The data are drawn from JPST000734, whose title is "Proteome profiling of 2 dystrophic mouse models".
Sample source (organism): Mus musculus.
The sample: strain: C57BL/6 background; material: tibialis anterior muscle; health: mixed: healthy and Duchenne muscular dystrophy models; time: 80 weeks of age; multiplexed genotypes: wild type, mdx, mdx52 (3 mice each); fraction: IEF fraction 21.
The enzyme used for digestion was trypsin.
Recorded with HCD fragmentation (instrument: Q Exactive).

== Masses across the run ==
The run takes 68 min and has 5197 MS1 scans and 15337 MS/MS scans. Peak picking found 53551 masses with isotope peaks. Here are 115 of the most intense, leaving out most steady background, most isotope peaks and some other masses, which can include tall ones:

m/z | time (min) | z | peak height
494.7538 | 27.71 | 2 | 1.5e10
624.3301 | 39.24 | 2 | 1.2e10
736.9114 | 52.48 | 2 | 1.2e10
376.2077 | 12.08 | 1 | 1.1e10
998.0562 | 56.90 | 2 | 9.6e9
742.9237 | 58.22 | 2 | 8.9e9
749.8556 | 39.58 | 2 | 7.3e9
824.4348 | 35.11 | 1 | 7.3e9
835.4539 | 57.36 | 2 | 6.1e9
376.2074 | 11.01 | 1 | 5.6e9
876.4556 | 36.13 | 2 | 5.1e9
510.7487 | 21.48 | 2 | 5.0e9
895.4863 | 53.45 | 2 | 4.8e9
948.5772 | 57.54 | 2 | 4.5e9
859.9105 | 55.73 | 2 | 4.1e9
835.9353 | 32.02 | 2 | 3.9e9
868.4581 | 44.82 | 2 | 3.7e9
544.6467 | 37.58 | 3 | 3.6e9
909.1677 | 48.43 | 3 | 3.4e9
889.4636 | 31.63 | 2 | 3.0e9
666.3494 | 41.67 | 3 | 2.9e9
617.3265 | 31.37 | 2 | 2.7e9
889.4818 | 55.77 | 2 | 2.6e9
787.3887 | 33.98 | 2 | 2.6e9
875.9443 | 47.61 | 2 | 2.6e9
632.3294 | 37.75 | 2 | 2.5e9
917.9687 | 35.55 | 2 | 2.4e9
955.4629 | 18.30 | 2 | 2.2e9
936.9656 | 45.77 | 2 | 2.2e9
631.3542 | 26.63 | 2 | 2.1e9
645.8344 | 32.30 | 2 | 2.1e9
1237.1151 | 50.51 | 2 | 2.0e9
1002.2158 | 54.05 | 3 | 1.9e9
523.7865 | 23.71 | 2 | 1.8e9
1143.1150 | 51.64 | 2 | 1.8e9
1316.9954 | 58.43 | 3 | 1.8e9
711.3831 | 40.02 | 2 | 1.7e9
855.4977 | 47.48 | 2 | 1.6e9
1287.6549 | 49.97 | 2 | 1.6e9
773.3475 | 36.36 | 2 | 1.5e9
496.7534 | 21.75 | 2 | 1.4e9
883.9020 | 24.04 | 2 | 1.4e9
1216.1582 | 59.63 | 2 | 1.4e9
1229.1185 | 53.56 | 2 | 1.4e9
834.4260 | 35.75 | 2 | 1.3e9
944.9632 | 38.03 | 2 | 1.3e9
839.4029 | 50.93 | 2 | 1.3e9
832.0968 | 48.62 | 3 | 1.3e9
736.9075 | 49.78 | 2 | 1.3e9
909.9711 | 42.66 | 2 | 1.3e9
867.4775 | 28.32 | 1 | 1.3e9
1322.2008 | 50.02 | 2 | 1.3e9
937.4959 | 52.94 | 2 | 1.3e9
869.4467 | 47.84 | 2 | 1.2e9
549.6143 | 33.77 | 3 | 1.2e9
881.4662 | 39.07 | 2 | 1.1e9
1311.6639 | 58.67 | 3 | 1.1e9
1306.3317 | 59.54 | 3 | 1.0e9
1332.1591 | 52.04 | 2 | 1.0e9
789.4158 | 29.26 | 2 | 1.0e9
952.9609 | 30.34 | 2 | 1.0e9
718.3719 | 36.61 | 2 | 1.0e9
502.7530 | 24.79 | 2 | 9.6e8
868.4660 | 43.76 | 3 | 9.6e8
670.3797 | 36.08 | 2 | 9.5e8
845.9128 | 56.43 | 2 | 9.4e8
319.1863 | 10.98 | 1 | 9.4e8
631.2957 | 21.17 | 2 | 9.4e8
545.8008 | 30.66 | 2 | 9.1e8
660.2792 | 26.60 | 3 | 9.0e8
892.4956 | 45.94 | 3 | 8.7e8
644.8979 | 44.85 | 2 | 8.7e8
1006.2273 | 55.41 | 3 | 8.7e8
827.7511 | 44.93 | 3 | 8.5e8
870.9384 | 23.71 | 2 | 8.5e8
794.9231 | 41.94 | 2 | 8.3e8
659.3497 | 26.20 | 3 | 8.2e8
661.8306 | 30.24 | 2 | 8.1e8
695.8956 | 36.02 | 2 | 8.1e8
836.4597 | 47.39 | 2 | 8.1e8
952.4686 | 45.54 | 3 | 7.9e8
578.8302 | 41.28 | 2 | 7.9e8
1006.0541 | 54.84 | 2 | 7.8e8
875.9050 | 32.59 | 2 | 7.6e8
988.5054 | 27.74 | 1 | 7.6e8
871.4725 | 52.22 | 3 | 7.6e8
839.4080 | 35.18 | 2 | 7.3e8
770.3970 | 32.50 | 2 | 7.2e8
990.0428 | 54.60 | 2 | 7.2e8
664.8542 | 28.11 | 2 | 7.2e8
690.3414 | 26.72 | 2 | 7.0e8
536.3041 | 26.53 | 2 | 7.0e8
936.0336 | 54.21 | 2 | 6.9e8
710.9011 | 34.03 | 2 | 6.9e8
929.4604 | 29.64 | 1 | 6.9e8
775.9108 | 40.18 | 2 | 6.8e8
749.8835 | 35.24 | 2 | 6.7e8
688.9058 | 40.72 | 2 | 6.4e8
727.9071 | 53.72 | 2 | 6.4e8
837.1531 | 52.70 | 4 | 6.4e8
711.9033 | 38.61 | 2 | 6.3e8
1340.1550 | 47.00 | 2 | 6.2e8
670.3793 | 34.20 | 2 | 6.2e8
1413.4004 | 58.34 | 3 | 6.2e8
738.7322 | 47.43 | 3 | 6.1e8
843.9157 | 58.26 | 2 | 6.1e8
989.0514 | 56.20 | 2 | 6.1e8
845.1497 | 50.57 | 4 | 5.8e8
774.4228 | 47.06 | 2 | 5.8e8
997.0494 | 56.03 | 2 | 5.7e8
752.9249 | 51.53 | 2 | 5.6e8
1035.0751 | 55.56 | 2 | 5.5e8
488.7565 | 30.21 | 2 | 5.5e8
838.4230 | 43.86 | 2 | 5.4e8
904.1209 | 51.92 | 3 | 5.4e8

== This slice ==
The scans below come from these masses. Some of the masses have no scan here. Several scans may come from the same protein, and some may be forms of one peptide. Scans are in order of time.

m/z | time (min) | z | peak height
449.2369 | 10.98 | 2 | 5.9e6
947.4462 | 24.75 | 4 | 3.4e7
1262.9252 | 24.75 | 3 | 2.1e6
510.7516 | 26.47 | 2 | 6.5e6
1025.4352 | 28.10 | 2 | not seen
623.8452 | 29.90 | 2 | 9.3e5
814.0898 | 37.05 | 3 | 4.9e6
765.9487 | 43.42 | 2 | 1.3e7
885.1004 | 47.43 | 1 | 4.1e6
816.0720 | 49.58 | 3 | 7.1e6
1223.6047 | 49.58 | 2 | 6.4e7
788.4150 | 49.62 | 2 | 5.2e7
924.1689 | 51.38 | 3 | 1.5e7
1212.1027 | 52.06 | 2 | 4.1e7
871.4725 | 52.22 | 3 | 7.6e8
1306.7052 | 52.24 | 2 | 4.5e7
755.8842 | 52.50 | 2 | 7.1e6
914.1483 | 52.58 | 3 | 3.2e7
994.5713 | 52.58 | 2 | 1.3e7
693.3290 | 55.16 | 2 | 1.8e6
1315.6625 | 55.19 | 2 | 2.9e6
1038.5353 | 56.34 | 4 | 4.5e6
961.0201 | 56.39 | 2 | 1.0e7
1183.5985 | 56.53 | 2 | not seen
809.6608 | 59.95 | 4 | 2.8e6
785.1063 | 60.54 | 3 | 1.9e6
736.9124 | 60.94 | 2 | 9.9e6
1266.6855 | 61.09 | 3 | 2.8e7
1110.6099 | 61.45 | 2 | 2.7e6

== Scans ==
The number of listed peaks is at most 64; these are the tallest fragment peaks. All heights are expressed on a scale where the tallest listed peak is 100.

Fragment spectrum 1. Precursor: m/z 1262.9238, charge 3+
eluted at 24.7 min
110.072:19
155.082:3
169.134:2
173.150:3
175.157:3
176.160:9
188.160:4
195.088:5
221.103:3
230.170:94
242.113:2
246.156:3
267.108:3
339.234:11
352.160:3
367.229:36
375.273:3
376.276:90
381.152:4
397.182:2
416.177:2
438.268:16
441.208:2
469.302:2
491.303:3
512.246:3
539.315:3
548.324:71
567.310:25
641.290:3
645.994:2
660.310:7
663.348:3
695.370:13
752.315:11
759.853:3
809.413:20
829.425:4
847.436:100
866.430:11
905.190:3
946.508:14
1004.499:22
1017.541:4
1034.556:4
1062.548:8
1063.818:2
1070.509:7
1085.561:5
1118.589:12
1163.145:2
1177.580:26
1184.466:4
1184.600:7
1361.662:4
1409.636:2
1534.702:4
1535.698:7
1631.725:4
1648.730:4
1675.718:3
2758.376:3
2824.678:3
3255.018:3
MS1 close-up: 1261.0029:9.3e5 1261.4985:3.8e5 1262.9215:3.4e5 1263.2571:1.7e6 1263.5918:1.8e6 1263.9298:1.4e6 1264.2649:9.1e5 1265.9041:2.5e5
Suggested sequence: [TMT6plex]-HAEQNGPVDGQGDNPGSQAAEHGADTAVPSDGDK[TMT6plex]
Match confidence: near certain
Fragment matches: [(110.072, "imm(H)"), (155.082, "internal GP"), (195.088, "internal HG"), (230.170, "intact tag"), (242.113, "internal PGS"), (246.156, "y2^2"), (267.108, "internal EH"), (339.234, "a1"), (367.229, "b1"), (376.276, "y1"), (381.152, "internal HGAD"), (397.182, "internal QNGP"), (438.268, "b2"), (441.208, "internal PGSQA"), (491.303, "y2"), (512.246, "internal PGSQAA"), (539.315, "a3"), (548.324, "y3"), (567.310, "b3"), (663.348, "y4"), (695.370, "b4"), (809.413, "b5"), (829.425, "y6-H2O"), (847.436, "y6"), (866.430, "b6"), (946.508, "y7"), (1017.541, "y8"), (1034.556, "a8"), (1062.548, "b8"), (1118.589, "y9"), (1177.580, "b9"), (1361.662, "y12"), (1534.702, "b13"), (1631.725, "b14-NH3"), (1648.730, "b14")]

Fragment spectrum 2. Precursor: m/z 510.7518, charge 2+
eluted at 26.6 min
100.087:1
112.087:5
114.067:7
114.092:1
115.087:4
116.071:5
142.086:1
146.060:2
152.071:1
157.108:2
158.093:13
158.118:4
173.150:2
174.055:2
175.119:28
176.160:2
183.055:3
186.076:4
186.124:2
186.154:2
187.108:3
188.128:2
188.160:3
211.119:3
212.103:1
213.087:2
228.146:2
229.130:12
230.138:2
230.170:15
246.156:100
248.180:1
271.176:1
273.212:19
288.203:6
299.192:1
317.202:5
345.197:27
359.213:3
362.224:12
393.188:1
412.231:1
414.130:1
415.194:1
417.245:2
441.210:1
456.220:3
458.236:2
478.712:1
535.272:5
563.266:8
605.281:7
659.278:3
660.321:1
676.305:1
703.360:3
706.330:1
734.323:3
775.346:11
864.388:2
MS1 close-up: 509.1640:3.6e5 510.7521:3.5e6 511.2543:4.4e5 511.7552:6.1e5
Suggested sequence: [TMT6plex]-DVM[Oxidation]D[Dehydrated]SAR
Match confidence: likely
Lower-ranked matches: [TMT6plex]-DVM[Oxidation]DS[Dehydrated]AR (long shot)
Fragment matches under the best match: [(112.087, "imm(R-NH3)"), (157.108, "y1-H2O"), (158.093, "y1-NH3"), (175.119, "y1"), (228.146, "y2-H2O"), (229.130, "y2-NH3"), (230.170, "intact tag"), (246.156, "y2"), (317.202, "a1"), (345.197, "b1"), (659.278, "y6-NH3"), (676.305, "y6"), (775.346, "b5")]

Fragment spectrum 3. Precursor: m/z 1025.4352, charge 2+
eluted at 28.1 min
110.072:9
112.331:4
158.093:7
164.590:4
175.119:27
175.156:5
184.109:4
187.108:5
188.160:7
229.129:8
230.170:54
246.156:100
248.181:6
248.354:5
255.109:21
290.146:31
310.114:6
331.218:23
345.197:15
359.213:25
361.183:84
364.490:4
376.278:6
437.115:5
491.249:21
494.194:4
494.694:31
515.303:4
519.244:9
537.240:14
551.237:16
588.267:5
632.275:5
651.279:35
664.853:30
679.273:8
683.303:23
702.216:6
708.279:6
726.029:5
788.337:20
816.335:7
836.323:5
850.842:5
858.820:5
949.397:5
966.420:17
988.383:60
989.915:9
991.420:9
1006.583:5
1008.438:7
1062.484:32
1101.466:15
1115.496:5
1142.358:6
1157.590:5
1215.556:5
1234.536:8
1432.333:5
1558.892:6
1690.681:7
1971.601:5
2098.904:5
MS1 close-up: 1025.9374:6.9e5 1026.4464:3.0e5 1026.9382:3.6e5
Suggested sequence: [TMT6plex]-EC[Carbamidomethyl]C[Carbamidomethyl]HGDLLEC[Carbamidomethyl]ADDRA
Match confidence: near certain
Fragment matches: [(110.072, "imm(H)"), (229.129, "y2-NH3"), (230.170, "intact tag"), (246.156, "y2"), (310.114, "internal HGD"), (331.218, "a1"), (359.213, "b1"), (361.183, "y3"), (491.249, "a2"), (519.244, "b2"), (551.237, "b7^2"), (651.279, "a3"), (679.273, "b3"), (788.337, "a4"), (816.335, "b4"), (836.323, "y7"), (949.397, "y8"), (988.383, "b6"), (1062.484, "y9"), (1101.466, "b7"), (1234.536, "y11")]

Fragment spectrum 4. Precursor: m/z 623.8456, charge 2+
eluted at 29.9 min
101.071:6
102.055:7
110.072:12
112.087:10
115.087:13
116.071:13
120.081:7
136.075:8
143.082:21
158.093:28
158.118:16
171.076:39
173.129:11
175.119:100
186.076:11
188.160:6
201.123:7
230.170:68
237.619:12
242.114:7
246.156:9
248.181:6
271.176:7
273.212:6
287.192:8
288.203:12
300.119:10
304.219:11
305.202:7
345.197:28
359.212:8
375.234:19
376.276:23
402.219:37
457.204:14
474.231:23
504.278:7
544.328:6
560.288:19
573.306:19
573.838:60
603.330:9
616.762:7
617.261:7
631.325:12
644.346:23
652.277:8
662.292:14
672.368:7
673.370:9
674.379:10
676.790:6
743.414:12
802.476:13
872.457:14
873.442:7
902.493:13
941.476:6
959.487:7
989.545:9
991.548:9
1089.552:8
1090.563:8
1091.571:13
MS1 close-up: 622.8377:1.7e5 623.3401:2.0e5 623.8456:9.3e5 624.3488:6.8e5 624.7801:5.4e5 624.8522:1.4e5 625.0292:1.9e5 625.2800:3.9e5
Suggested sequence: [TMT6plex]-DK[Succinyl]AVESLR
Match confidence: very likely
Fragment matches: [(102.055, "imm(E)"), (112.087, "imm(R-NH3)"), (158.093, "y1-NH3"), (175.119, "y1"), (230.170, "intact tag"), (271.176, "y2-NH3"), (288.203, "y2"), (345.197, "b1"), (375.234, "y3"), (504.278, "y4"), (573.306, "b2"), (644.346, "b3"), (674.379, "y6"), (743.414, "b4"), (872.457, "b5"), (902.493, "y7"), (941.476, "b6-H2O"), (959.487, "b6")]

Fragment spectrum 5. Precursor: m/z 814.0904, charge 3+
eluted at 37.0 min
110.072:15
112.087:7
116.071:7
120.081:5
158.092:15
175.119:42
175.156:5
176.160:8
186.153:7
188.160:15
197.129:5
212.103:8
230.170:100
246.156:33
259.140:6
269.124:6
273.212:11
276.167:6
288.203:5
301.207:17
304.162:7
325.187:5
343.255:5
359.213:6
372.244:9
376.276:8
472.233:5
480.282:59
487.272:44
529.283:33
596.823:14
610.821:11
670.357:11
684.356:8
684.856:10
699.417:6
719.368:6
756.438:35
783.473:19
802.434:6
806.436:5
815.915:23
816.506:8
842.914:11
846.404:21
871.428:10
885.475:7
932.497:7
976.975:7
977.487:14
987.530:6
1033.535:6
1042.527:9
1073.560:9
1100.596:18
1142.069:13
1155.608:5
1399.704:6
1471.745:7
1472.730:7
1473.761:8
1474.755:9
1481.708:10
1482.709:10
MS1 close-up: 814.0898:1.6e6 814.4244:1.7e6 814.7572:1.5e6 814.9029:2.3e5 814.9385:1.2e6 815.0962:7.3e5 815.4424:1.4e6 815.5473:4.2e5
Suggested sequence: [TMT6plex]-AADK[TMT6plex]DTC[Carbamidomethyl]FSTEGPNLVTR
Match confidence: near certain
Fragment matches: [(112.087, "imm(R-NH3)"), (120.081, "imm(F)"), (158.092, "y1-NH3"), (175.119, "y1"), (212.103, "internal PN"), (230.170, "intact tag"), (259.140, "y2-NH3"), (269.124, "internal GPN"), (273.212, "a1"), (276.167, "y2"), (301.207, "b1"), (325.187, "internal PNL"), (372.244, "b2"), (480.282, "b5^2"), (487.272, "b3"), (610.821, "b7^2"), (684.356, "b8^2"), (684.856, "b8^2 iso1"), (699.417, "y6"), (756.438, "y7"), (842.914, "b11^2"), (871.428, "b12^2"), (885.475, "y8"), (976.975, "b14^2"), (1073.560, "y10"), (1481.708, "y13"), (1482.709, "y13 iso1")]

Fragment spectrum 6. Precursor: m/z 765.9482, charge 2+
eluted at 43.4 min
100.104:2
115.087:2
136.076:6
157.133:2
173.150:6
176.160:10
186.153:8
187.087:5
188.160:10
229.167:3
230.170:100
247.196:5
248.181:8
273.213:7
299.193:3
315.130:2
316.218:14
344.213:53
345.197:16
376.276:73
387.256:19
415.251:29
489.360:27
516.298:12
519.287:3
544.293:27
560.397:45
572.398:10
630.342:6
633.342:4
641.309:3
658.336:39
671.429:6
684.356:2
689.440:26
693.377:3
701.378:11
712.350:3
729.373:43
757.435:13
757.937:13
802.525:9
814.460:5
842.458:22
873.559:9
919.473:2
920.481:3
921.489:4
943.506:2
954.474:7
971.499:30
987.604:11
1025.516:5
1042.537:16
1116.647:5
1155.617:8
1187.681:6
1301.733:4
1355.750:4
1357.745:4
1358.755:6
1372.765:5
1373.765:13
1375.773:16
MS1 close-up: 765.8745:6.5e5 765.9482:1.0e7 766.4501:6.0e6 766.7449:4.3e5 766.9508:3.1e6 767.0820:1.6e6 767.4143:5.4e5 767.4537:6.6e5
Suggested sequence: [TMT6plex]-NAENAIEALK[TMT6plex]
Match confidence: near certain
Fragment matches: [(230.170, "intact tag"), (315.130, "internal AEN"), (316.218, "a1"), (344.213, "b1"), (376.276, "y1"), (387.256, "a2"), (415.251, "b2"), (489.360, "y2"), (516.298, "a3"), (544.293, "b3"), (560.397, "y3"), (630.342, "a4"), (641.309, "b4-NH3"), (658.336, "b4"), (671.429, "y4-H2O"), (689.440, "y4"), (701.378, "a5"), (712.350, "b5-NH3"), (729.373, "b5"), (757.435, "precursor-NH3^2"), (757.937, "precursor-NH3^2 iso1"), (802.525, "y5"), (814.460, "a6"), (842.458, "b6"), (873.559, "y6"), (943.506, "a7"), (954.474, "b7-NH3"), (971.499, "b7"), (987.604, "y7"), (1025.516, "b8-NH3"), (1042.537, "b8"), (1116.647, "y8"), (1155.617, "b9"), (1187.681, "y9")]

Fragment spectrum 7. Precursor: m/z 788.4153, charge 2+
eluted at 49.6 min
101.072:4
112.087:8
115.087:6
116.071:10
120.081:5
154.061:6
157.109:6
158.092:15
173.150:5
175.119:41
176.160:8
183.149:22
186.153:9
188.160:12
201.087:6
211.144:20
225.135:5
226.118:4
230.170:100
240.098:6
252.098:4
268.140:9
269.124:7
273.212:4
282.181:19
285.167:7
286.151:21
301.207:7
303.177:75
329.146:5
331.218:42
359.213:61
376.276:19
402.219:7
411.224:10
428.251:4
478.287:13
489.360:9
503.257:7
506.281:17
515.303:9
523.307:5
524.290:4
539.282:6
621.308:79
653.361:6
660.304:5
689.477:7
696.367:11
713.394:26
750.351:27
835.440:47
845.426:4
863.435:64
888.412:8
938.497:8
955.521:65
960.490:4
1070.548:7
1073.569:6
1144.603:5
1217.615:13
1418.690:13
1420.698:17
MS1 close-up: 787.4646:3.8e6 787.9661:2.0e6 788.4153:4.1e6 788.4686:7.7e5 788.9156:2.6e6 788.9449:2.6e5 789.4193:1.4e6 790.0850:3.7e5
Suggested sequence: no peptide assigned

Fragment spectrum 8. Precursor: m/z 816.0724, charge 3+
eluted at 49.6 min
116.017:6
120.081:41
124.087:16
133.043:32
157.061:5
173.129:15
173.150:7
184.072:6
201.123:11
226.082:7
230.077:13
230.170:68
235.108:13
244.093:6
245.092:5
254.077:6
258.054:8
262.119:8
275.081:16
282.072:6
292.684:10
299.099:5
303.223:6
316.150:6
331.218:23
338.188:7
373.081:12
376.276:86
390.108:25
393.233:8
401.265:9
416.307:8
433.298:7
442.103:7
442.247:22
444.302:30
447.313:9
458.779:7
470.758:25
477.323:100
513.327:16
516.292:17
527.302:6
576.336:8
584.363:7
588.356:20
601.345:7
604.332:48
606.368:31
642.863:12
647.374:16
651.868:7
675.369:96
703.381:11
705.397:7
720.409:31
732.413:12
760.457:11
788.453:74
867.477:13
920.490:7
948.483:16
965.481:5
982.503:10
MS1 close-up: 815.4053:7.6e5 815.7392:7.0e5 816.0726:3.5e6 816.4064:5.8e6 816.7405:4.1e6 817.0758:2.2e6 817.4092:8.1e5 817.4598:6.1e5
Suggested sequence: [TMT6plex]-TIC[Carbamidomethyl]ALC[Carbamidomethyl]NDSSLDFNETK[TMT6plex]
Match confidence: near certain
Fragment matches: [(120.081, "imm(F)"), (133.043, "imm(C(cam))"), (173.129, "internal SL-CO"), (201.123, "internal SL"), (226.082, "internal NE-H2O"), (230.077, "internal ND"), (230.170, "intact tag"), (244.093, "internal NE"), (262.119, "internal FN"), (275.081, "internal C[Carbamidomethyl]N"), (303.223, "a1"), (316.150, "internal SLD"), (331.218, "b1"), (376.276, "y1"), (390.108, "internal C[Carbamidomethyl]ND"), (416.307, "a2"), (444.302, "b2"), (477.323, "y2"), (576.336, "a3"), (588.356, "y3-H2O"), (604.332, "b3"), (606.368, "y3"), (647.374, "a4"), (675.369, "b4"), (703.381, "y4-NH3"), (720.409, "y4"), (760.457, "a5"), (788.453, "b5"), (867.477, "y5"), (920.490, "a6"), (948.483, "b6"), (965.481, "y6-NH3"), (982.503, "y6")]

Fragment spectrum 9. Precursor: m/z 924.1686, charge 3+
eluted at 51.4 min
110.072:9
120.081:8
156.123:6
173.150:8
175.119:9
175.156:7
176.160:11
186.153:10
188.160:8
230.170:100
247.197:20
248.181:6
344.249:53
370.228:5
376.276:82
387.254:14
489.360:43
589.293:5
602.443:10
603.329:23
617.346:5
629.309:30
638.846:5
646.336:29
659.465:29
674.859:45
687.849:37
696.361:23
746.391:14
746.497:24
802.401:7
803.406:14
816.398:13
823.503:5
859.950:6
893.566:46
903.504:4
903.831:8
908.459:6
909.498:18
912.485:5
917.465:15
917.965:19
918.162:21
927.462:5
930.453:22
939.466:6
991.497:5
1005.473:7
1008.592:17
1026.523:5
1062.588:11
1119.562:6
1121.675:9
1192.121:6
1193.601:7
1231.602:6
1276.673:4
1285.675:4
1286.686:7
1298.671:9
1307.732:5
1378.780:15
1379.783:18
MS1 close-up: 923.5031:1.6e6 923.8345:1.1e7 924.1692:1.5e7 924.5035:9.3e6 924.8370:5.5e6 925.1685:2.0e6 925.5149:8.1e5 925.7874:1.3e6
Suggested sequence: [TMT6plex]-RSGDGK[TMT6plex]SEDAGELDFSGLLK[TMT6plex] via the M+2 peak
Match confidence: very likely
Fragment matches: [(120.081, "imm(F)"), (230.170, "intact tag"), (376.276, "y1"), (489.360, "y2"), (602.443, "y3"), (617.346, "y9-NH3^2"), (659.465, "y4"), (746.497, "y5"), (803.406, "y13-NH3^2"), (893.566, "y6"), (1008.592, "y7"), (1062.588, "y16^2"), (1121.675, "y8"), (1192.121, "y19^2"), (1307.732, "y10"), (1378.780, "y11"), (1379.783, "y11 iso1")]

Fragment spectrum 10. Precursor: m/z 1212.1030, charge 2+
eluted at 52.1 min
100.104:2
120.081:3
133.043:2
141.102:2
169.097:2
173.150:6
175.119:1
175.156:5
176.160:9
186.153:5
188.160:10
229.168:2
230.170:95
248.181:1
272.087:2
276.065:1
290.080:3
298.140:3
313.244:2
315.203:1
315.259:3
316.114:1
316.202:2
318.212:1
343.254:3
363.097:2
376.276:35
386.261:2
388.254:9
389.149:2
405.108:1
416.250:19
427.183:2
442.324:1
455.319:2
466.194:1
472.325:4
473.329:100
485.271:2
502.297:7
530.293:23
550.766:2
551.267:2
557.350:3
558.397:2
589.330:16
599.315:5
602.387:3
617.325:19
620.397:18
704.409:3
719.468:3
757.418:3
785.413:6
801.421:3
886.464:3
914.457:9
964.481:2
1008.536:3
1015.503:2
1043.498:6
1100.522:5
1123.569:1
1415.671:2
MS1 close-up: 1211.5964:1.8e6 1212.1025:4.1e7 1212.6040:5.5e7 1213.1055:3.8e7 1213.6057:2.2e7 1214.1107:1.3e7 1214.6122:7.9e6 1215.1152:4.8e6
Suggested sequence: [TMT6plex]-WNSPAEEGLSDC[Carbamidomethyl]EVFPK[TMT6plex]
Match confidence: near certain
Fragment matches: [(120.081, "imm(F)"), (133.043, "imm(C(cam))"), (141.102, "internal PA-CO"), (169.097, "internal PA"), (230.170, "intact tag"), (276.065, "internal DC[Carbamidomethyl]"), (290.080, "internal C[Carbamidomethyl]E"), (298.140, "internal PAE"), (316.114, "internal EEG"), (363.097, "internal SDC[Carbamidomethyl]"), (376.276, "y1"), (388.254, "a1"), (389.149, "internal C[Carbamidomethyl]EV"), (405.108, "internal DC[Carbamidomethyl]E"), (416.250, "b1"), (427.183, "internal PAEE"), (455.319, "y2-H2O"), (473.329, "y2"), (502.297, "a2"), (530.293, "b2"), (589.330, "a3"), (599.315, "b3-H2O"), (602.387, "y3-H2O"), (617.325, "b3"), (620.397, "y3"), (719.468, "y4"), (757.418, "a5"), (785.413, "b5"), (886.464, "a6"), (914.457, "b6"), (1008.536, "y6"), (1015.503, "a7"), (1043.498, "b7"), (1100.522, "b8"), (1123.569, "y7"), (1415.671, "b11")]

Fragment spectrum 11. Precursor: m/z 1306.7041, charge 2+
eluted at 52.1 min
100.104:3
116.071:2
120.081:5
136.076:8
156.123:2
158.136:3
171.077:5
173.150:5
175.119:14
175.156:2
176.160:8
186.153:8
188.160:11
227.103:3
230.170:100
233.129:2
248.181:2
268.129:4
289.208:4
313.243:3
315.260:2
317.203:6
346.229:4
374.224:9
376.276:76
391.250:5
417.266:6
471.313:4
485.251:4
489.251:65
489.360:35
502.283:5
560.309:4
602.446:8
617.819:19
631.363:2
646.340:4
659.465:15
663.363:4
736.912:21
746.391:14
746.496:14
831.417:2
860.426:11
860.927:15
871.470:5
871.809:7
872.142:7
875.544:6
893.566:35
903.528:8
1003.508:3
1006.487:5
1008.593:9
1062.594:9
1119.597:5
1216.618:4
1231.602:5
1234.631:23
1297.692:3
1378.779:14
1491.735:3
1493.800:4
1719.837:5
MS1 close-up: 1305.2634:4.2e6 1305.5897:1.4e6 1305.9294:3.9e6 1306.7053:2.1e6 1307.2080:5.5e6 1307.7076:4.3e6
Suggested sequence: [TMT6plex]-SGDGK[TMT6plex]SEDAGELDFSGLLK[TMT6plex]
Match confidence: near certain
Fragment matches: [(120.081, "imm(F)"), (230.170, "intact tag"), (289.208, "a1"), (317.203, "b1"), (346.229, "a2"), (374.224, "b2"), (376.276, "y1"), (489.251, "b3"), (489.360, "y2"), (602.446, "y3"), (631.363, "internal GK[TMT6plex]SE"), (659.465, "y4"), (746.496, "y5"), (860.426, "b13^2"), (860.927, "b13^2 iso1"), (893.566, "y6"), (903.528, "b5"), (1008.593, "y7"), (1119.597, "b7"), (1216.618, "b8-H2O"), (1234.631, "b8"), (1297.692, "precursor-H2O^2"), (1378.779, "y11"), (1491.735, "b11"), (1493.800, "y12"), (1719.837, "b13")]

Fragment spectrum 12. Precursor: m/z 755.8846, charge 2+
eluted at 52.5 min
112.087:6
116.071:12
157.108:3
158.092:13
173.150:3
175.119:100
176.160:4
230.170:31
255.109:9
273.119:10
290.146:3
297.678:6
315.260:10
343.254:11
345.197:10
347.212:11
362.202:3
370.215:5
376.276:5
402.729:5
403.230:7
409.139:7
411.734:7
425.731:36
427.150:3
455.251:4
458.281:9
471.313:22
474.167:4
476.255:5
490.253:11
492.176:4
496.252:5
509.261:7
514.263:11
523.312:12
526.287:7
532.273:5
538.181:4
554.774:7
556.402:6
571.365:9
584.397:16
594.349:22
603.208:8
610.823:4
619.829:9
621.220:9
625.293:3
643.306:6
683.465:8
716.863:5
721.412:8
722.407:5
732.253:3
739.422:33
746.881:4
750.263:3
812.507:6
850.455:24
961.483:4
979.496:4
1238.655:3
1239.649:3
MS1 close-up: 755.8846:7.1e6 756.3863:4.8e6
Suggested sequence: [TMT6plex]-IQLVEEELDR with a calcium ion in place of two protons (+37.947 Da); the site is not settled
Match confidence: very likely
Fragment matches: [(112.087, "imm(R-NH3)"), (157.108, "y1-H2O"), (158.092, "y1-NH3"), (175.119, "y1"), (230.170, "intact tag"), (273.119, "y2-NH3"), (290.146, "y2"), (315.260, "a1"), (343.254, "b1"), (403.230, "y3"), (471.313, "b2"), (514.263, "y4-H2O"), (532.273, "y4"), (556.402, "a3"), (584.397, "b3"), (643.306, "y5-H2O"), (683.465, "b4"), (746.881, "precursor-H2O^2"), (850.455, "b5"), (961.483, "b6-H2O"), (979.496, "b6")]

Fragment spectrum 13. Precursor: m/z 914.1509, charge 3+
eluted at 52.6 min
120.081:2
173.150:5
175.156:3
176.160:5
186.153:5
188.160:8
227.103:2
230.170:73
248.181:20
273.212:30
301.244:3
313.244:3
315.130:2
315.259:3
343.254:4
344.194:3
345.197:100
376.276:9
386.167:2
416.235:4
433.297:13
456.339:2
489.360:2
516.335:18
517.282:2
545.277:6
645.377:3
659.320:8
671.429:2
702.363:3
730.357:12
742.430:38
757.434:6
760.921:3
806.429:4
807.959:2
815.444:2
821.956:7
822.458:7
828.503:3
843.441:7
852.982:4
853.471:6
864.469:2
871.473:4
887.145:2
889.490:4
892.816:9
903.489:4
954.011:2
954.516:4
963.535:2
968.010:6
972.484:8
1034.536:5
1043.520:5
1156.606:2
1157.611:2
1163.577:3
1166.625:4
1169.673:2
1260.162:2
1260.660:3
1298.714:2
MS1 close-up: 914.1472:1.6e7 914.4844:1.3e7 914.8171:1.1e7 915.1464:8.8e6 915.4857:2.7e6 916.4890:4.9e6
Suggested sequence: [TMT6plex]-N[Deamidated]AENAIEALK[TMT6plex]EYEPEM[Oxidation]GK[TMT6plex]
Match confidence: very likely
Lower-ranked matches: [TMT6plex]-N[Deamidated]AENAIEALK[TMT6plex]EYEP[Oxidation]EMGK[TMT6plex] (long shot)
Fragment matches under the best match: [(230.170, "intact tag"), (315.130, "internal AEN"), (345.197, "b1"), (376.276, "y1"), (386.167, "internal AENA"), (416.235, "b2"), (433.297, "y2"), (516.335, "y3-CH4SO"), (517.282, "a3"), (545.277, "b3"), (645.377, "y4-CH4SO"), (659.320, "b4"), (671.429, "internal EALK[TMT6plex]"), (702.363, "a5"), (730.357, "b5"), (742.430, "y5-CH4SO"), (757.434, "b10^2"), (806.429, "y5"), (815.444, "a6"), (821.956, "b11^2"), (822.458, "b11^2 iso1"), (843.441, "b6"), (871.473, "y6-CH4SO"), (892.816, "precursor-CH4SO^3"), (903.489, "b12^2"), (968.010, "b13^2"), (972.484, "b7"), (1034.536, "y7-CH4SO"), (1043.520, "b8"), (1156.606, "b9"), (1157.611, "b9 iso1"), (1163.577, "y8-CH4SO")]

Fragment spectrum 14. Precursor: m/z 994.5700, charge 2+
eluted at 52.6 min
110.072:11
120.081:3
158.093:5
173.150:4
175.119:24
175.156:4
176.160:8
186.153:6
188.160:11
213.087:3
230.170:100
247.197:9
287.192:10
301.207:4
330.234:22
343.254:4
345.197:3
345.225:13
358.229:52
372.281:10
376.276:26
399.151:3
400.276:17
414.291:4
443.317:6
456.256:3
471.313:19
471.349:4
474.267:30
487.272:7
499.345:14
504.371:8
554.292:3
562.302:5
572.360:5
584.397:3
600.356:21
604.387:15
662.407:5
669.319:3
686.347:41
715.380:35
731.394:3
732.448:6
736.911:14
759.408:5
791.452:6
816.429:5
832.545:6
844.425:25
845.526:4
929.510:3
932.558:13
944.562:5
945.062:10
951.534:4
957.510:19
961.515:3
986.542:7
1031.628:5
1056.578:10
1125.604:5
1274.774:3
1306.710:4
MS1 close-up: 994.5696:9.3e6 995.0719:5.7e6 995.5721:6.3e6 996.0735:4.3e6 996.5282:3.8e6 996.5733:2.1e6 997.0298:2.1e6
Suggested sequence: [TMT6plex]-QLEDELVSLQK[Succinyl]K[TMT6plex]
Match confidence: very likely
Fragment matches: [(230.170, "intact tag"), (330.234, "a1"), (358.229, "b1"), (376.276, "y1"), (443.317, "a2"), (471.313, "b2"), (572.360, "a3"), (600.356, "b3"), (604.387, "y2"), (715.380, "b4"), (732.448, "y3"), (816.429, "a5"), (844.425, "b5"), (845.526, "y4"), (929.510, "a6"), (932.558, "y5"), (957.510, "b6"), (1031.628, "y6"), (1056.578, "b7"), (1125.604, "b8-H2O")]

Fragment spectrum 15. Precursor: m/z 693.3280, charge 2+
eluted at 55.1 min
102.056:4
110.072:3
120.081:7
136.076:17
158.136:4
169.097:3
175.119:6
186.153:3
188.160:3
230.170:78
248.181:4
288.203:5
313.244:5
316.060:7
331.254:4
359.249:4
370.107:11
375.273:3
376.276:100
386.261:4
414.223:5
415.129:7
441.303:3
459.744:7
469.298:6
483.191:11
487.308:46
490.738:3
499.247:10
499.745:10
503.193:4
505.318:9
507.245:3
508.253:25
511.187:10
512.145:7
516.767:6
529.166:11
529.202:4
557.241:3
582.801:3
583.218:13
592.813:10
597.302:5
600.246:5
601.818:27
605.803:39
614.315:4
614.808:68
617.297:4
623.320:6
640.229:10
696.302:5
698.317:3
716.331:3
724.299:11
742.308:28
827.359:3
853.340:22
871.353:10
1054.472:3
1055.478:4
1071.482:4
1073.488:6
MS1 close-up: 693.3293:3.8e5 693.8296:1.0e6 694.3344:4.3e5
Suggested sequence: none found

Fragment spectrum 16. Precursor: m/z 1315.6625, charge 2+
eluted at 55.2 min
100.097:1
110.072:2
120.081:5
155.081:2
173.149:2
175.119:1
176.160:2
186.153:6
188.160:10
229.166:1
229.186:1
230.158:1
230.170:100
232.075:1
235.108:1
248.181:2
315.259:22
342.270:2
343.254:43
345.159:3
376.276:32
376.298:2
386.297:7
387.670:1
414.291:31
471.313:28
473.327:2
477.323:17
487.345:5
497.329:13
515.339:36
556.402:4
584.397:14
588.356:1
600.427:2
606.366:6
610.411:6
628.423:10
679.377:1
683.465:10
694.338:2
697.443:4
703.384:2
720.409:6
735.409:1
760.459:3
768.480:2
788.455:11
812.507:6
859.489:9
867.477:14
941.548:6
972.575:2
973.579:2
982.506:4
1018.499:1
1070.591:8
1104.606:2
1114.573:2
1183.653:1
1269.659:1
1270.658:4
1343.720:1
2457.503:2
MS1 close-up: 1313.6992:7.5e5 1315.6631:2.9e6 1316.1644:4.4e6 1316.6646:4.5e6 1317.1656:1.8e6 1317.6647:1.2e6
Compared with scan 8, this peptide measures about 184.12 Da heavier. Shared peaks include that scan's y1, y2, y3, y4, y5 and y6. Shifted by that mass: scan 8's b1 to 515.339 (b3 here), b2 to 628.423 (b4 here), b3 to 788.455 (b5 here), b4 to 859.489 (b6 here), b5 to 972.575 (b7 here).
Suggested sequence: [TMT6plex]-LATIC[Carbamidomethyl]ALC[Carbamidomethyl]NDSSLDFNETK[TMT6plex]
Match confidence: near certain
Fragment matches: [(120.081, "imm(F)"), (230.170, "intact tag"), (232.075, "internal C[Carbamidomethyl]A"), (315.259, "a1"), (343.254, "b1"), (345.159, "internal IC[Carbamidomethyl]A"), (376.276, "y1"), (386.297, "a2"), (414.291, "b2"), (477.323, "y2"), (487.345, "a3"), (497.329, "b3-H2O"), (515.339, "b3"), (588.356, "y3-H2O"), (600.427, "a4"), (606.366, "y3"), (610.411, "b4-H2O"), (628.423, "b4"), (703.384, "y4-NH3"), (720.409, "y4"), (760.459, "a5"), (788.455, "b5"), (859.489, "b6"), (867.477, "y5"), (972.575, "b7"), (973.579, "b7 iso1"), (982.506, "y6"), (1269.659, "y9")]

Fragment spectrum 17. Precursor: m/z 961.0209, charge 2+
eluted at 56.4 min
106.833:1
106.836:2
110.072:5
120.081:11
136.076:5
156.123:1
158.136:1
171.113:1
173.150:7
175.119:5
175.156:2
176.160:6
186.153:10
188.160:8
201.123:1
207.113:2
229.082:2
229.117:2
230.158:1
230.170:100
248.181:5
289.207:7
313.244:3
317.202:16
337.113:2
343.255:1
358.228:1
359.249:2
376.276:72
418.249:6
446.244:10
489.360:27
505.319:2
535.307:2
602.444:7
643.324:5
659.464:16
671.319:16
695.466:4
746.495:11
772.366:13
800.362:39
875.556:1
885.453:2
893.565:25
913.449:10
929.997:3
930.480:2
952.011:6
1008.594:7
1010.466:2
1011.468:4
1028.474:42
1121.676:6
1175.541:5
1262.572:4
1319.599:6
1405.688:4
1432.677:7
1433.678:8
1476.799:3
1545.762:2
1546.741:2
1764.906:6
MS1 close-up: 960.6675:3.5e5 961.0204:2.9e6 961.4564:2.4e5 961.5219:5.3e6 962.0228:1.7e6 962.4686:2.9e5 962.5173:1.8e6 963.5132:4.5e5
Compared with scan 11, this peptide measures about 691.37 Da lighter. Recurring here: scan 11's b1, y1, y2, y3, y4, y5, y6 and y7. Shifted by that mass: that scan's b11 to 800.362 (b6 here), b13 to 1028.474 (b8 here).
Suggested sequence: [TMT6plex]-SED[Dehydrated]AGELDFSGLLK[TMT6plex]
Match confidence: very likely
Fragment matches: [(120.081, "imm(F)"), (171.113, "internal GL"), (201.123, "internal LD-CO"), (229.117, "internal LD"), (230.170, "intact tag"), (289.207, "a1"), (317.202, "b1"), (359.249, "y1-NH3"), (376.276, "y1"), (418.249, "a2"), (446.244, "b2"), (489.360, "y2"), (602.444, "y3"), (643.324, "a5"), (659.464, "y4"), (671.319, "b5"), (746.495, "y5"), (772.366, "a6"), (800.362, "b6"), (875.556, "y6-H2O"), (885.453, "a7"), (893.565, "y6"), (913.449, "b7"), (952.011, "precursor-H2O^2"), (1008.594, "y7"), (1010.466, "b8-H2O"), (1028.474, "b8"), (1121.676, "y8"), (1175.541, "b9"), (1262.572, "b10"), (1319.599, "b11"), (1432.677, "b12"), (1433.678, "b12 iso1"), (1545.762, "b13")]

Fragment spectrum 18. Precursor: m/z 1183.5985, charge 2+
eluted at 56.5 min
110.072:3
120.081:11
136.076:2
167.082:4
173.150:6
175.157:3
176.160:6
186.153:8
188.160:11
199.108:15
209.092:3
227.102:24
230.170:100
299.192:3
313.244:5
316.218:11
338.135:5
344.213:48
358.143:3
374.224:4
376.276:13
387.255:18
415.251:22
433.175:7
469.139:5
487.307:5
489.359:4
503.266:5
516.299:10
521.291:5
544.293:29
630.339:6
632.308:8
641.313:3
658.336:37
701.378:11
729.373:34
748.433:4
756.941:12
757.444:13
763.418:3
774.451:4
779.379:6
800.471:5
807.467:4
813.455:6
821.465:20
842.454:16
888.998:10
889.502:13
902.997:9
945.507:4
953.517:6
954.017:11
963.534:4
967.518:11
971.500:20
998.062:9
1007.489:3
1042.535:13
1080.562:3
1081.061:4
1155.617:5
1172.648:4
Relative to scan 6, the neutral mass is about 835.30 Da heavier. Shared peaks include scan 6's b2, b3, b4, b5, b6, b7, b8 and b9.
Suggested sequence: [TMT6plex]-NAENAIEALK[TMT6plex]EYEPEMG
Match confidence: near certain
Fragment matches: [(136.076, "imm(Y)"), (199.108, "internal EP-CO"), (209.092, "internal EP-H2O"), (227.102, "internal EP"), (230.170, "intact tag"), (316.218, "a1"), (344.213, "b1"), (358.143, "internal PEM"), (387.255, "a2"), (415.251, "b2"), (433.175, "y4"), (487.307, "internal K[TMT6plex]E"), (516.299, "a3"), (544.293, "b3"), (630.339, "a4"), (641.313, "b4-NH3"), (658.336, "b4"), (701.378, "a5"), (729.373, "b5"), (748.433, "b10-NH3^2"), (756.941, "b10^2"), (757.444, "b10^2 iso1"), (821.465, "b11^2"), (842.454, "b6"), (902.997, "b12^2"), (967.518, "b13^2"), (971.500, "b7"), (1042.535, "b8"), (1080.562, "b15^2"), (1081.061, "b15^2 iso1"), (1155.617, "b9")]

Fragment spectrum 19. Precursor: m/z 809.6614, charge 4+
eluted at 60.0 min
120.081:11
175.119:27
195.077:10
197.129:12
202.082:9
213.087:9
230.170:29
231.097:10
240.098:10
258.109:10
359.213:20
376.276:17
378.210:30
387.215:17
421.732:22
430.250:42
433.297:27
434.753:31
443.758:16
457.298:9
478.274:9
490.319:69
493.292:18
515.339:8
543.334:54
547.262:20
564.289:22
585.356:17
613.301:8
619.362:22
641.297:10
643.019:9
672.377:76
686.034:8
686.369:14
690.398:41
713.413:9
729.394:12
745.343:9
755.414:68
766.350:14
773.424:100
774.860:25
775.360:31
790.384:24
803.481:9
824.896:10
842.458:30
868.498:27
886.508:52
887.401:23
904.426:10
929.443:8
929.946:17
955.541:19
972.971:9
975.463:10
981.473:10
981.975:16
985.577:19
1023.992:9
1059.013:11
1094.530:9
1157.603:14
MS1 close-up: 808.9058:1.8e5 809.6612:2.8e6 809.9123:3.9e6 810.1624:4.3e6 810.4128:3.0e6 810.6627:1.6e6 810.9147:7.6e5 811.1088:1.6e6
Suggested sequence: [TMT6plex]-EAIETIVAAM[Oxidation]SNLVPPVELANPENQFR with a calcium ion in place of two protons (+37.947 Da); the site is not settled
Match confidence: very likely
Fragment matches: [(120.081, "imm(F)"), (175.119, "y1"), (197.129, "internal VP"), (202.082, "internal SN"), (213.087, "internal ET-H2O"), (230.170, "intact tag"), (231.097, "internal ET"), (359.213, "b1"), (430.250, "b2"), (515.339, "a3"), (543.334, "b3"), (547.262, "y4-NH3"), (564.289, "y4"), (672.377, "b4"), (755.414, "b5-H2O"), (766.350, "y13-NH3^2"), (773.424, "b5"), (774.860, "y13^2"), (775.360, "y13^2 iso1"), (790.384, "y6"), (868.498, "b6-H2O"), (886.508, "b6"), (887.401, "y7-NH3"), (904.426, "y7"), (929.443, "y16-NH3^2"), (929.946, "y16-NH3^2 iso1"), (975.463, "y8"), (981.473, "y17^2"), (981.975, "y17^2 iso1"), (985.577, "b7")]

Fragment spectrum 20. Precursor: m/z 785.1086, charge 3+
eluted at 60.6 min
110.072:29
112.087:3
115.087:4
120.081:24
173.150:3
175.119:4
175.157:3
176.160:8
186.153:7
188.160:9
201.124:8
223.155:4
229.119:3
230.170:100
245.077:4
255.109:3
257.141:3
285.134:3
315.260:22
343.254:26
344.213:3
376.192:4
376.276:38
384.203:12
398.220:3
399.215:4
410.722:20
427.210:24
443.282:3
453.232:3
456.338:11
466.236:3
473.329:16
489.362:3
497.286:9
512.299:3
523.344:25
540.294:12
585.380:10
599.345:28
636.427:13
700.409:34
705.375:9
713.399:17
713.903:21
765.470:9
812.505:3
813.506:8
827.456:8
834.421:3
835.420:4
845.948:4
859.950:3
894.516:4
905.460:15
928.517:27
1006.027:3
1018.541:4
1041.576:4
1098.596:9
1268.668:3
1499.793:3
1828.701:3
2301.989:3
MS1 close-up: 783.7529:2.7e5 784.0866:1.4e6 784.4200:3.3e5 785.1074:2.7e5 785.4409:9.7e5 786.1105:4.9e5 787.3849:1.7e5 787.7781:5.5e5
Suggested sequence: [TMT6plex]-ILEDLDLDRFEELFK[TMT6plex]
Match confidence: near certain
Fragment matches: [(112.087, "imm(R-NH3)"), (120.081, "imm(F)"), (201.124, "internal DL-CO"), (229.119, "internal DL"), (230.170, "intact tag"), (245.077, "internal ED"), (315.260, "a1"), (343.254, "b1"), (376.276, "y1"), (456.338, "b2"), (523.344, "y2"), (585.380, "b3"), (599.345, "y7^2"), (636.427, "y3"), (700.409, "b4"), (713.399, "y9^2"), (713.903, "y9^2 iso1"), (765.470, "y4"), (827.456, "y11^2"), (894.516, "y5"), (928.517, "b6"), (1006.027, "y14^2"), (1041.576, "y6")]

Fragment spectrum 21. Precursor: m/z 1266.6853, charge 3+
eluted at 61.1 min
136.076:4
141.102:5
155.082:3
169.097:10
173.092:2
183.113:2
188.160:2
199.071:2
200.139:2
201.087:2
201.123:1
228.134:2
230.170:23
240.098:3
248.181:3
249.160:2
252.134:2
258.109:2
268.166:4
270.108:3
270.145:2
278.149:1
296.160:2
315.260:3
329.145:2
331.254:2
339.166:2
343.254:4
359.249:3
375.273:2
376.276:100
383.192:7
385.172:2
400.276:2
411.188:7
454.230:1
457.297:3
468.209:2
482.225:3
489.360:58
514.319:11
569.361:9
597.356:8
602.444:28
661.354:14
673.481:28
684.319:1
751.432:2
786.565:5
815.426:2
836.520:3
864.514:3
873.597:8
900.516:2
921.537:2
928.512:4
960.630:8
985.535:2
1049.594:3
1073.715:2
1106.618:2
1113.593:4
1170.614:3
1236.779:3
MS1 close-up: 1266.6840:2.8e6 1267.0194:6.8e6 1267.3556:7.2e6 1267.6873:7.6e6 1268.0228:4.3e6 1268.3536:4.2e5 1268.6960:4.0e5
Suggested sequence: [TMT6plex]-LGGGM[Oxidation]PGLGQGPPTDAPAVDTAEQVYISSLALLK[TMT6plex]
Match confidence: near certain
Fragment matches: [(136.076, "imm(Y)"), (141.102, "internal AP-CO"), (155.082, "internal PG"), (169.097, "internal AP"), (173.092, "internal TA"), (183.113, "internal IS-H2O"), (200.139, "internal QV-CO"), (201.087, "internal AE"), (201.123, "internal IS"), (228.134, "internal QV"), (230.170, "intact tag"), (240.098, "internal EQ-H2O"), (252.134, "internal GPP"), (258.109, "internal EQ"), (268.166, "internal PGL"), (278.149, "internal PPT-H2O"), (296.160, "internal PPT"), (315.260, "a1"), (329.145, "internal AEQ"), (343.254, "b1"), (359.249, "y1-NH3"), (376.276, "y1"), (383.192, "internal PAVD"), (385.172, "internal PTDA"), (400.276, "b2"), (411.188, "internal PPTD"), (457.297, "b3"), (482.225, "internal PPTDA"), (489.360, "y2"), (514.319, "b4"), (597.356, "b5-CH4SO"), (602.444, "y3"), (661.354, "b5"), (673.481, "y4"), (751.432, "b7-CH4SO"), (786.565, "y5"), (815.426, "b7"), (864.514, "b8-CH4SO"), (873.597, "y6"), (900.516, "a8"), (921.537, "b9-CH4SO"), (928.512, "b8"), (960.630, "y7"), (985.535, "b9"), (1049.594, "b10-CH4SO"), (1073.715, "y8"), (1106.618, "b11-CH4SO"), (1113.593, "b10"), (1170.614, "b11"), (1236.779, "y9")]

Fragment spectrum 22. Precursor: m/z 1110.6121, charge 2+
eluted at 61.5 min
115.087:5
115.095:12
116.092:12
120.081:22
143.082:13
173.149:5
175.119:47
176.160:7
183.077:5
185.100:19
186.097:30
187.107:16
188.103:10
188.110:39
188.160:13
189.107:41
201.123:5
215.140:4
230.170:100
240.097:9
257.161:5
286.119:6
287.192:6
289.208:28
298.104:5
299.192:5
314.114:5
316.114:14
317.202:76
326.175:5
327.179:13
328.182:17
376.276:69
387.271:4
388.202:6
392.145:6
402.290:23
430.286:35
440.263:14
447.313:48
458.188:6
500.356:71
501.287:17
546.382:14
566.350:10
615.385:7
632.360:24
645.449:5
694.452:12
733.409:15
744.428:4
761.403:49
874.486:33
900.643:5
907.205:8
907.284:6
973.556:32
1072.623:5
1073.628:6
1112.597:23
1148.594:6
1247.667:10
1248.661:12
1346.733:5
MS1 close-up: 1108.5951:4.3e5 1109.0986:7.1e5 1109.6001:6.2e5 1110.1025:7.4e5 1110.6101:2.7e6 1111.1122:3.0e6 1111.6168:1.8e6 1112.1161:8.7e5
Suggested sequence: [TMT6plex]-SLW[Oxidation]ELVVEQFEDLLVR
Match confidence: very likely
Fragment matches: [(120.081, "imm(F)"), (175.119, "y1"), (230.170, "intact tag"), (257.161, "y2-NH3"), (289.208, "a1"), (317.202, "b1"), (387.271, "y3"), (392.145, "internal FED"), (402.290, "a2"), (430.286, "b2"), (500.356, "y4"), (615.385, "y5"), (632.360, "b3"), (733.409, "a4"), (744.428, "y6"), (761.403, "b4"), (874.486, "b5"), (973.556, "b6"), (1072.623, "b7"), (1073.628, "b7 iso1"), (1148.594, "y9"), (1247.667, "y10"), (1248.661, "y10 iso1"), (1346.733, "y11")]

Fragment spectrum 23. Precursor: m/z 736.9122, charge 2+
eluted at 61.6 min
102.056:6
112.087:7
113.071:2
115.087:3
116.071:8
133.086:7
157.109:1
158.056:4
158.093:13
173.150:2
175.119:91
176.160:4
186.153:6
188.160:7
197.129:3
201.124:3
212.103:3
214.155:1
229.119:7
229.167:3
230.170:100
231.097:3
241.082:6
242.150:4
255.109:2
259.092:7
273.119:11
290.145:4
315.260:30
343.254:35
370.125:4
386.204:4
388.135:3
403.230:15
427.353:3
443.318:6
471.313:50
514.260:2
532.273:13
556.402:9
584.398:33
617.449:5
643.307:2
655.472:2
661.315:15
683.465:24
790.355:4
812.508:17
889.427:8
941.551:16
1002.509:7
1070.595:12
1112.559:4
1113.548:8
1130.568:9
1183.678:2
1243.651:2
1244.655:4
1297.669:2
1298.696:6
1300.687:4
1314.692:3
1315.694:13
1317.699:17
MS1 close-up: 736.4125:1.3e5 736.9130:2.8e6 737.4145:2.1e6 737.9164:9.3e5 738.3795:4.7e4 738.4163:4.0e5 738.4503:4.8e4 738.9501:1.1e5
Compared with scan 12, the neutral mass is about 37.94 Da lighter. Recurring here: scan 12's b1, b2, b3, b4, y1, y2, y3 and y4. Shifted by that mass: scan 12's b5 to 812.508, b6 to 941.551.
Suggested sequence: [TMT6plex]-IQLVEEELDR
Match confidence: near certain
Fragment matches: [(102.056, "imm(E)"), (112.087, "imm(R-NH3)"), (157.109, "y1-H2O"), (158.093, "y1-NH3"), (175.119, "y1"), (201.124, "internal VE-CO"), (214.155, "internal QL-CO"), (229.119, "internal VE"), (230.170, "intact tag"), (231.097, "internal EE-CO"), (241.082, "internal EE-H2O"), (242.150, "internal QL"), (259.092, "internal EE"), (273.119, "y2-NH3"), (290.145, "y2"), (315.260, "a1"), (343.254, "b1"), (370.125, "internal EEE-H2O"), (386.204, "y3-NH3"), (388.135, "internal EEE"), (403.230, "y3"), (443.318, "a2"), (471.313, "b2"), (514.260, "y4-H2O"), (532.273, "y4"), (556.402, "a3"), (584.398, "b3"), (643.307, "y5-H2O"), (655.472, "a4"), (661.315, "y5"), (683.465, "b4"), (790.355, "y6"), (812.508, "b5"), (889.427, "y7"), (941.551, "b6"), (1002.509, "y8"), (1070.595, "b7"), (1112.559, "y9-H2O"), (1113.548, "y9-NH3"), (1130.568, "y9"), (1183.678, "b8"), (1298.696, "b9")]

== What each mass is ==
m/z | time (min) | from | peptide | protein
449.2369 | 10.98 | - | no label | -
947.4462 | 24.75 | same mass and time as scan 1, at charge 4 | [TMT6plex]-HAEQNGPVDGQGDNPGSQAAEHGADTAVPSDGDK[TMT6plex] | Hspa4
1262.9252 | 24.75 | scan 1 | [TMT6plex]-HAEQNGPVDGQGDNPGSQAAEHGADTAVPSDGDK[TMT6plex] | Hspa4
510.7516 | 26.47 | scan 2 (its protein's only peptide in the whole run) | [TMT6plex]-DVM[Oxidation]D[Dehydrated]SAR (site uncertain) | Ecpas (rests on one peptide)
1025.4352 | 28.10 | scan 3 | [TMT6plex]-EC[Carbamidomethyl]C[Carbamidomethyl]HGDLLEC[Carbamidomethyl]ADDRA | Alb
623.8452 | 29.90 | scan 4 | [TMT6plex]-DK[Succinyl]AVESLR | Ppp2r1a (or a close relative)
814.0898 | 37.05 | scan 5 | [TMT6plex]-AADK[TMT6plex]DTC[Carbamidomethyl]FSTEGPNLVTR | Alb
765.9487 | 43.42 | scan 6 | [TMT6plex]-NAENAIEALK[TMT6plex] | Atp2a1 (or a close relative)
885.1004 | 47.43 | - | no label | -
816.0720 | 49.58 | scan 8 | [TMT6plex]-TIC[Carbamidomethyl]ALC[Carbamidomethyl]NDSSLDFNETK[TMT6plex] | Atp2a1
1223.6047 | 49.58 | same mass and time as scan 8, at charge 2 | [TMT6plex]-TIC[Carbamidomethyl]ALC[Carbamidomethyl]NDSSLDFNETK[TMT6plex] | Atp2a1
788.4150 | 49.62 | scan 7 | no label | -
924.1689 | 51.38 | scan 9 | [TMT6plex]-RSGDGK[TMT6plex]SEDAGELDFSGLLK[TMT6plex] via the M+2 peak | Mybpc2
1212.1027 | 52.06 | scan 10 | [TMT6plex]-WNSPAEEGLSDC[Carbamidomethyl]EVFPK[TMT6plex] | Hspa4
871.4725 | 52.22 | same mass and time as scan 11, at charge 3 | [TMT6plex]-SGDGK[TMT6plex]SEDAGELDFSGLLK[TMT6plex] | Mybpc2
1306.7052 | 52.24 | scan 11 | [TMT6plex]-SGDGK[TMT6plex]SEDAGELDFSGLLK[TMT6plex] | Mybpc2
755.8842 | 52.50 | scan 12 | [TMT6plex]-IQLVEEELDR plus a calcium ion in place of two protons (+37.947 Da), site not determined | Tpm1 (or a close relative)
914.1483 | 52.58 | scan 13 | [TMT6plex]-N[Deamidated]AENAIEALK[TMT6plex]EYEPEM[Oxidation]GK[TMT6plex] (site uncertain) | Atp2a1 (or a close relative)
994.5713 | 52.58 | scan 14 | [TMT6plex]-QLEDELVSLQK[Succinyl]K[TMT6plex] | Tpm1
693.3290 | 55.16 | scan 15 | no label | -
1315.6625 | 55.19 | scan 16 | [TMT6plex]-LATIC[Carbamidomethyl]ALC[Carbamidomethyl]NDSSLDFNETK[TMT6plex] | Atp2a1
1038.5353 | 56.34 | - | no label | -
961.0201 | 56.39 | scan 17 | [TMT6plex]-SED[Dehydrated]AGELDFSGLLK[TMT6plex] | Mybpc2
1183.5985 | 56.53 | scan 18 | [TMT6plex]-NAENAIEALK[TMT6plex]EYEPEMG | Atp2a1 (or a close relative)
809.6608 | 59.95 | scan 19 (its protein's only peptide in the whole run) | [TMT6plex]-EAIETIVAAM[Oxidation]SNLVPPVELANPENQFR, carrying a calcium ion in place of two protons (+37.947 Da) at an undetermined site | Gnas (rests on one peptide)
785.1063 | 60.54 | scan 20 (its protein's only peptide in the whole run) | [TMT6plex]-ILEDLDLDRFEELFK[TMT6plex] | Fmnl3 (rests on one peptide)
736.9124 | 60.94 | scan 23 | [TMT6plex]-IQLVEEELDR | Tpm1 (or a close relative)
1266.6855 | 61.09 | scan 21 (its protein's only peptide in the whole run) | [TMT6plex]-LGGGM[Oxidation]PGLGQGPPTDAPAVDTAEQVYISSLALLK[TMT6plex] | Psmd14 (rests on one peptide)
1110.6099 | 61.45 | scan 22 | [TMT6plex]-SLW[Oxidation]ELVVEQFEDLLVR | Atp2a1 (or a close relative)

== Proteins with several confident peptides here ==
- Scans 1 and 10: 2 peptides of Heat shock 70 kDa protein 4 (Hspa4, Q61316). These scans cover residues 406-422 and 800-833 of its 841 residues.
- Scans 3 and 5: 2 peptides of Albumin (Alb, P07724). These scans cover residues 268-282 and 585-602 of its 608 residues.
- Scans 6, 8, 13, 16, 18 and 22: 6 peptides of Sarcoplasmic/endoplasmic reticulum calcium ATPase 1 (Atp2a1, Q8R429). These scans cover residues 48-63, 111-128 and 413-431 of its 994 residues. 4 of the peptides could also come from a close relative.
- Scans 9, 11 and 17: 3 peptides of Myosin-binding protein C, fast-type (Mybpc2, Q5XKE0). These scans cover residues 166-185 of its 1136 residues.
- Scans 12, 14 and 23: 2 peptides of Tropomyosin alpha-1 chain (Tpm1, P58771). These scans cover residues 38-49 and 92-101 of its 284 residues. 1 of the peptides could also come from a close relative.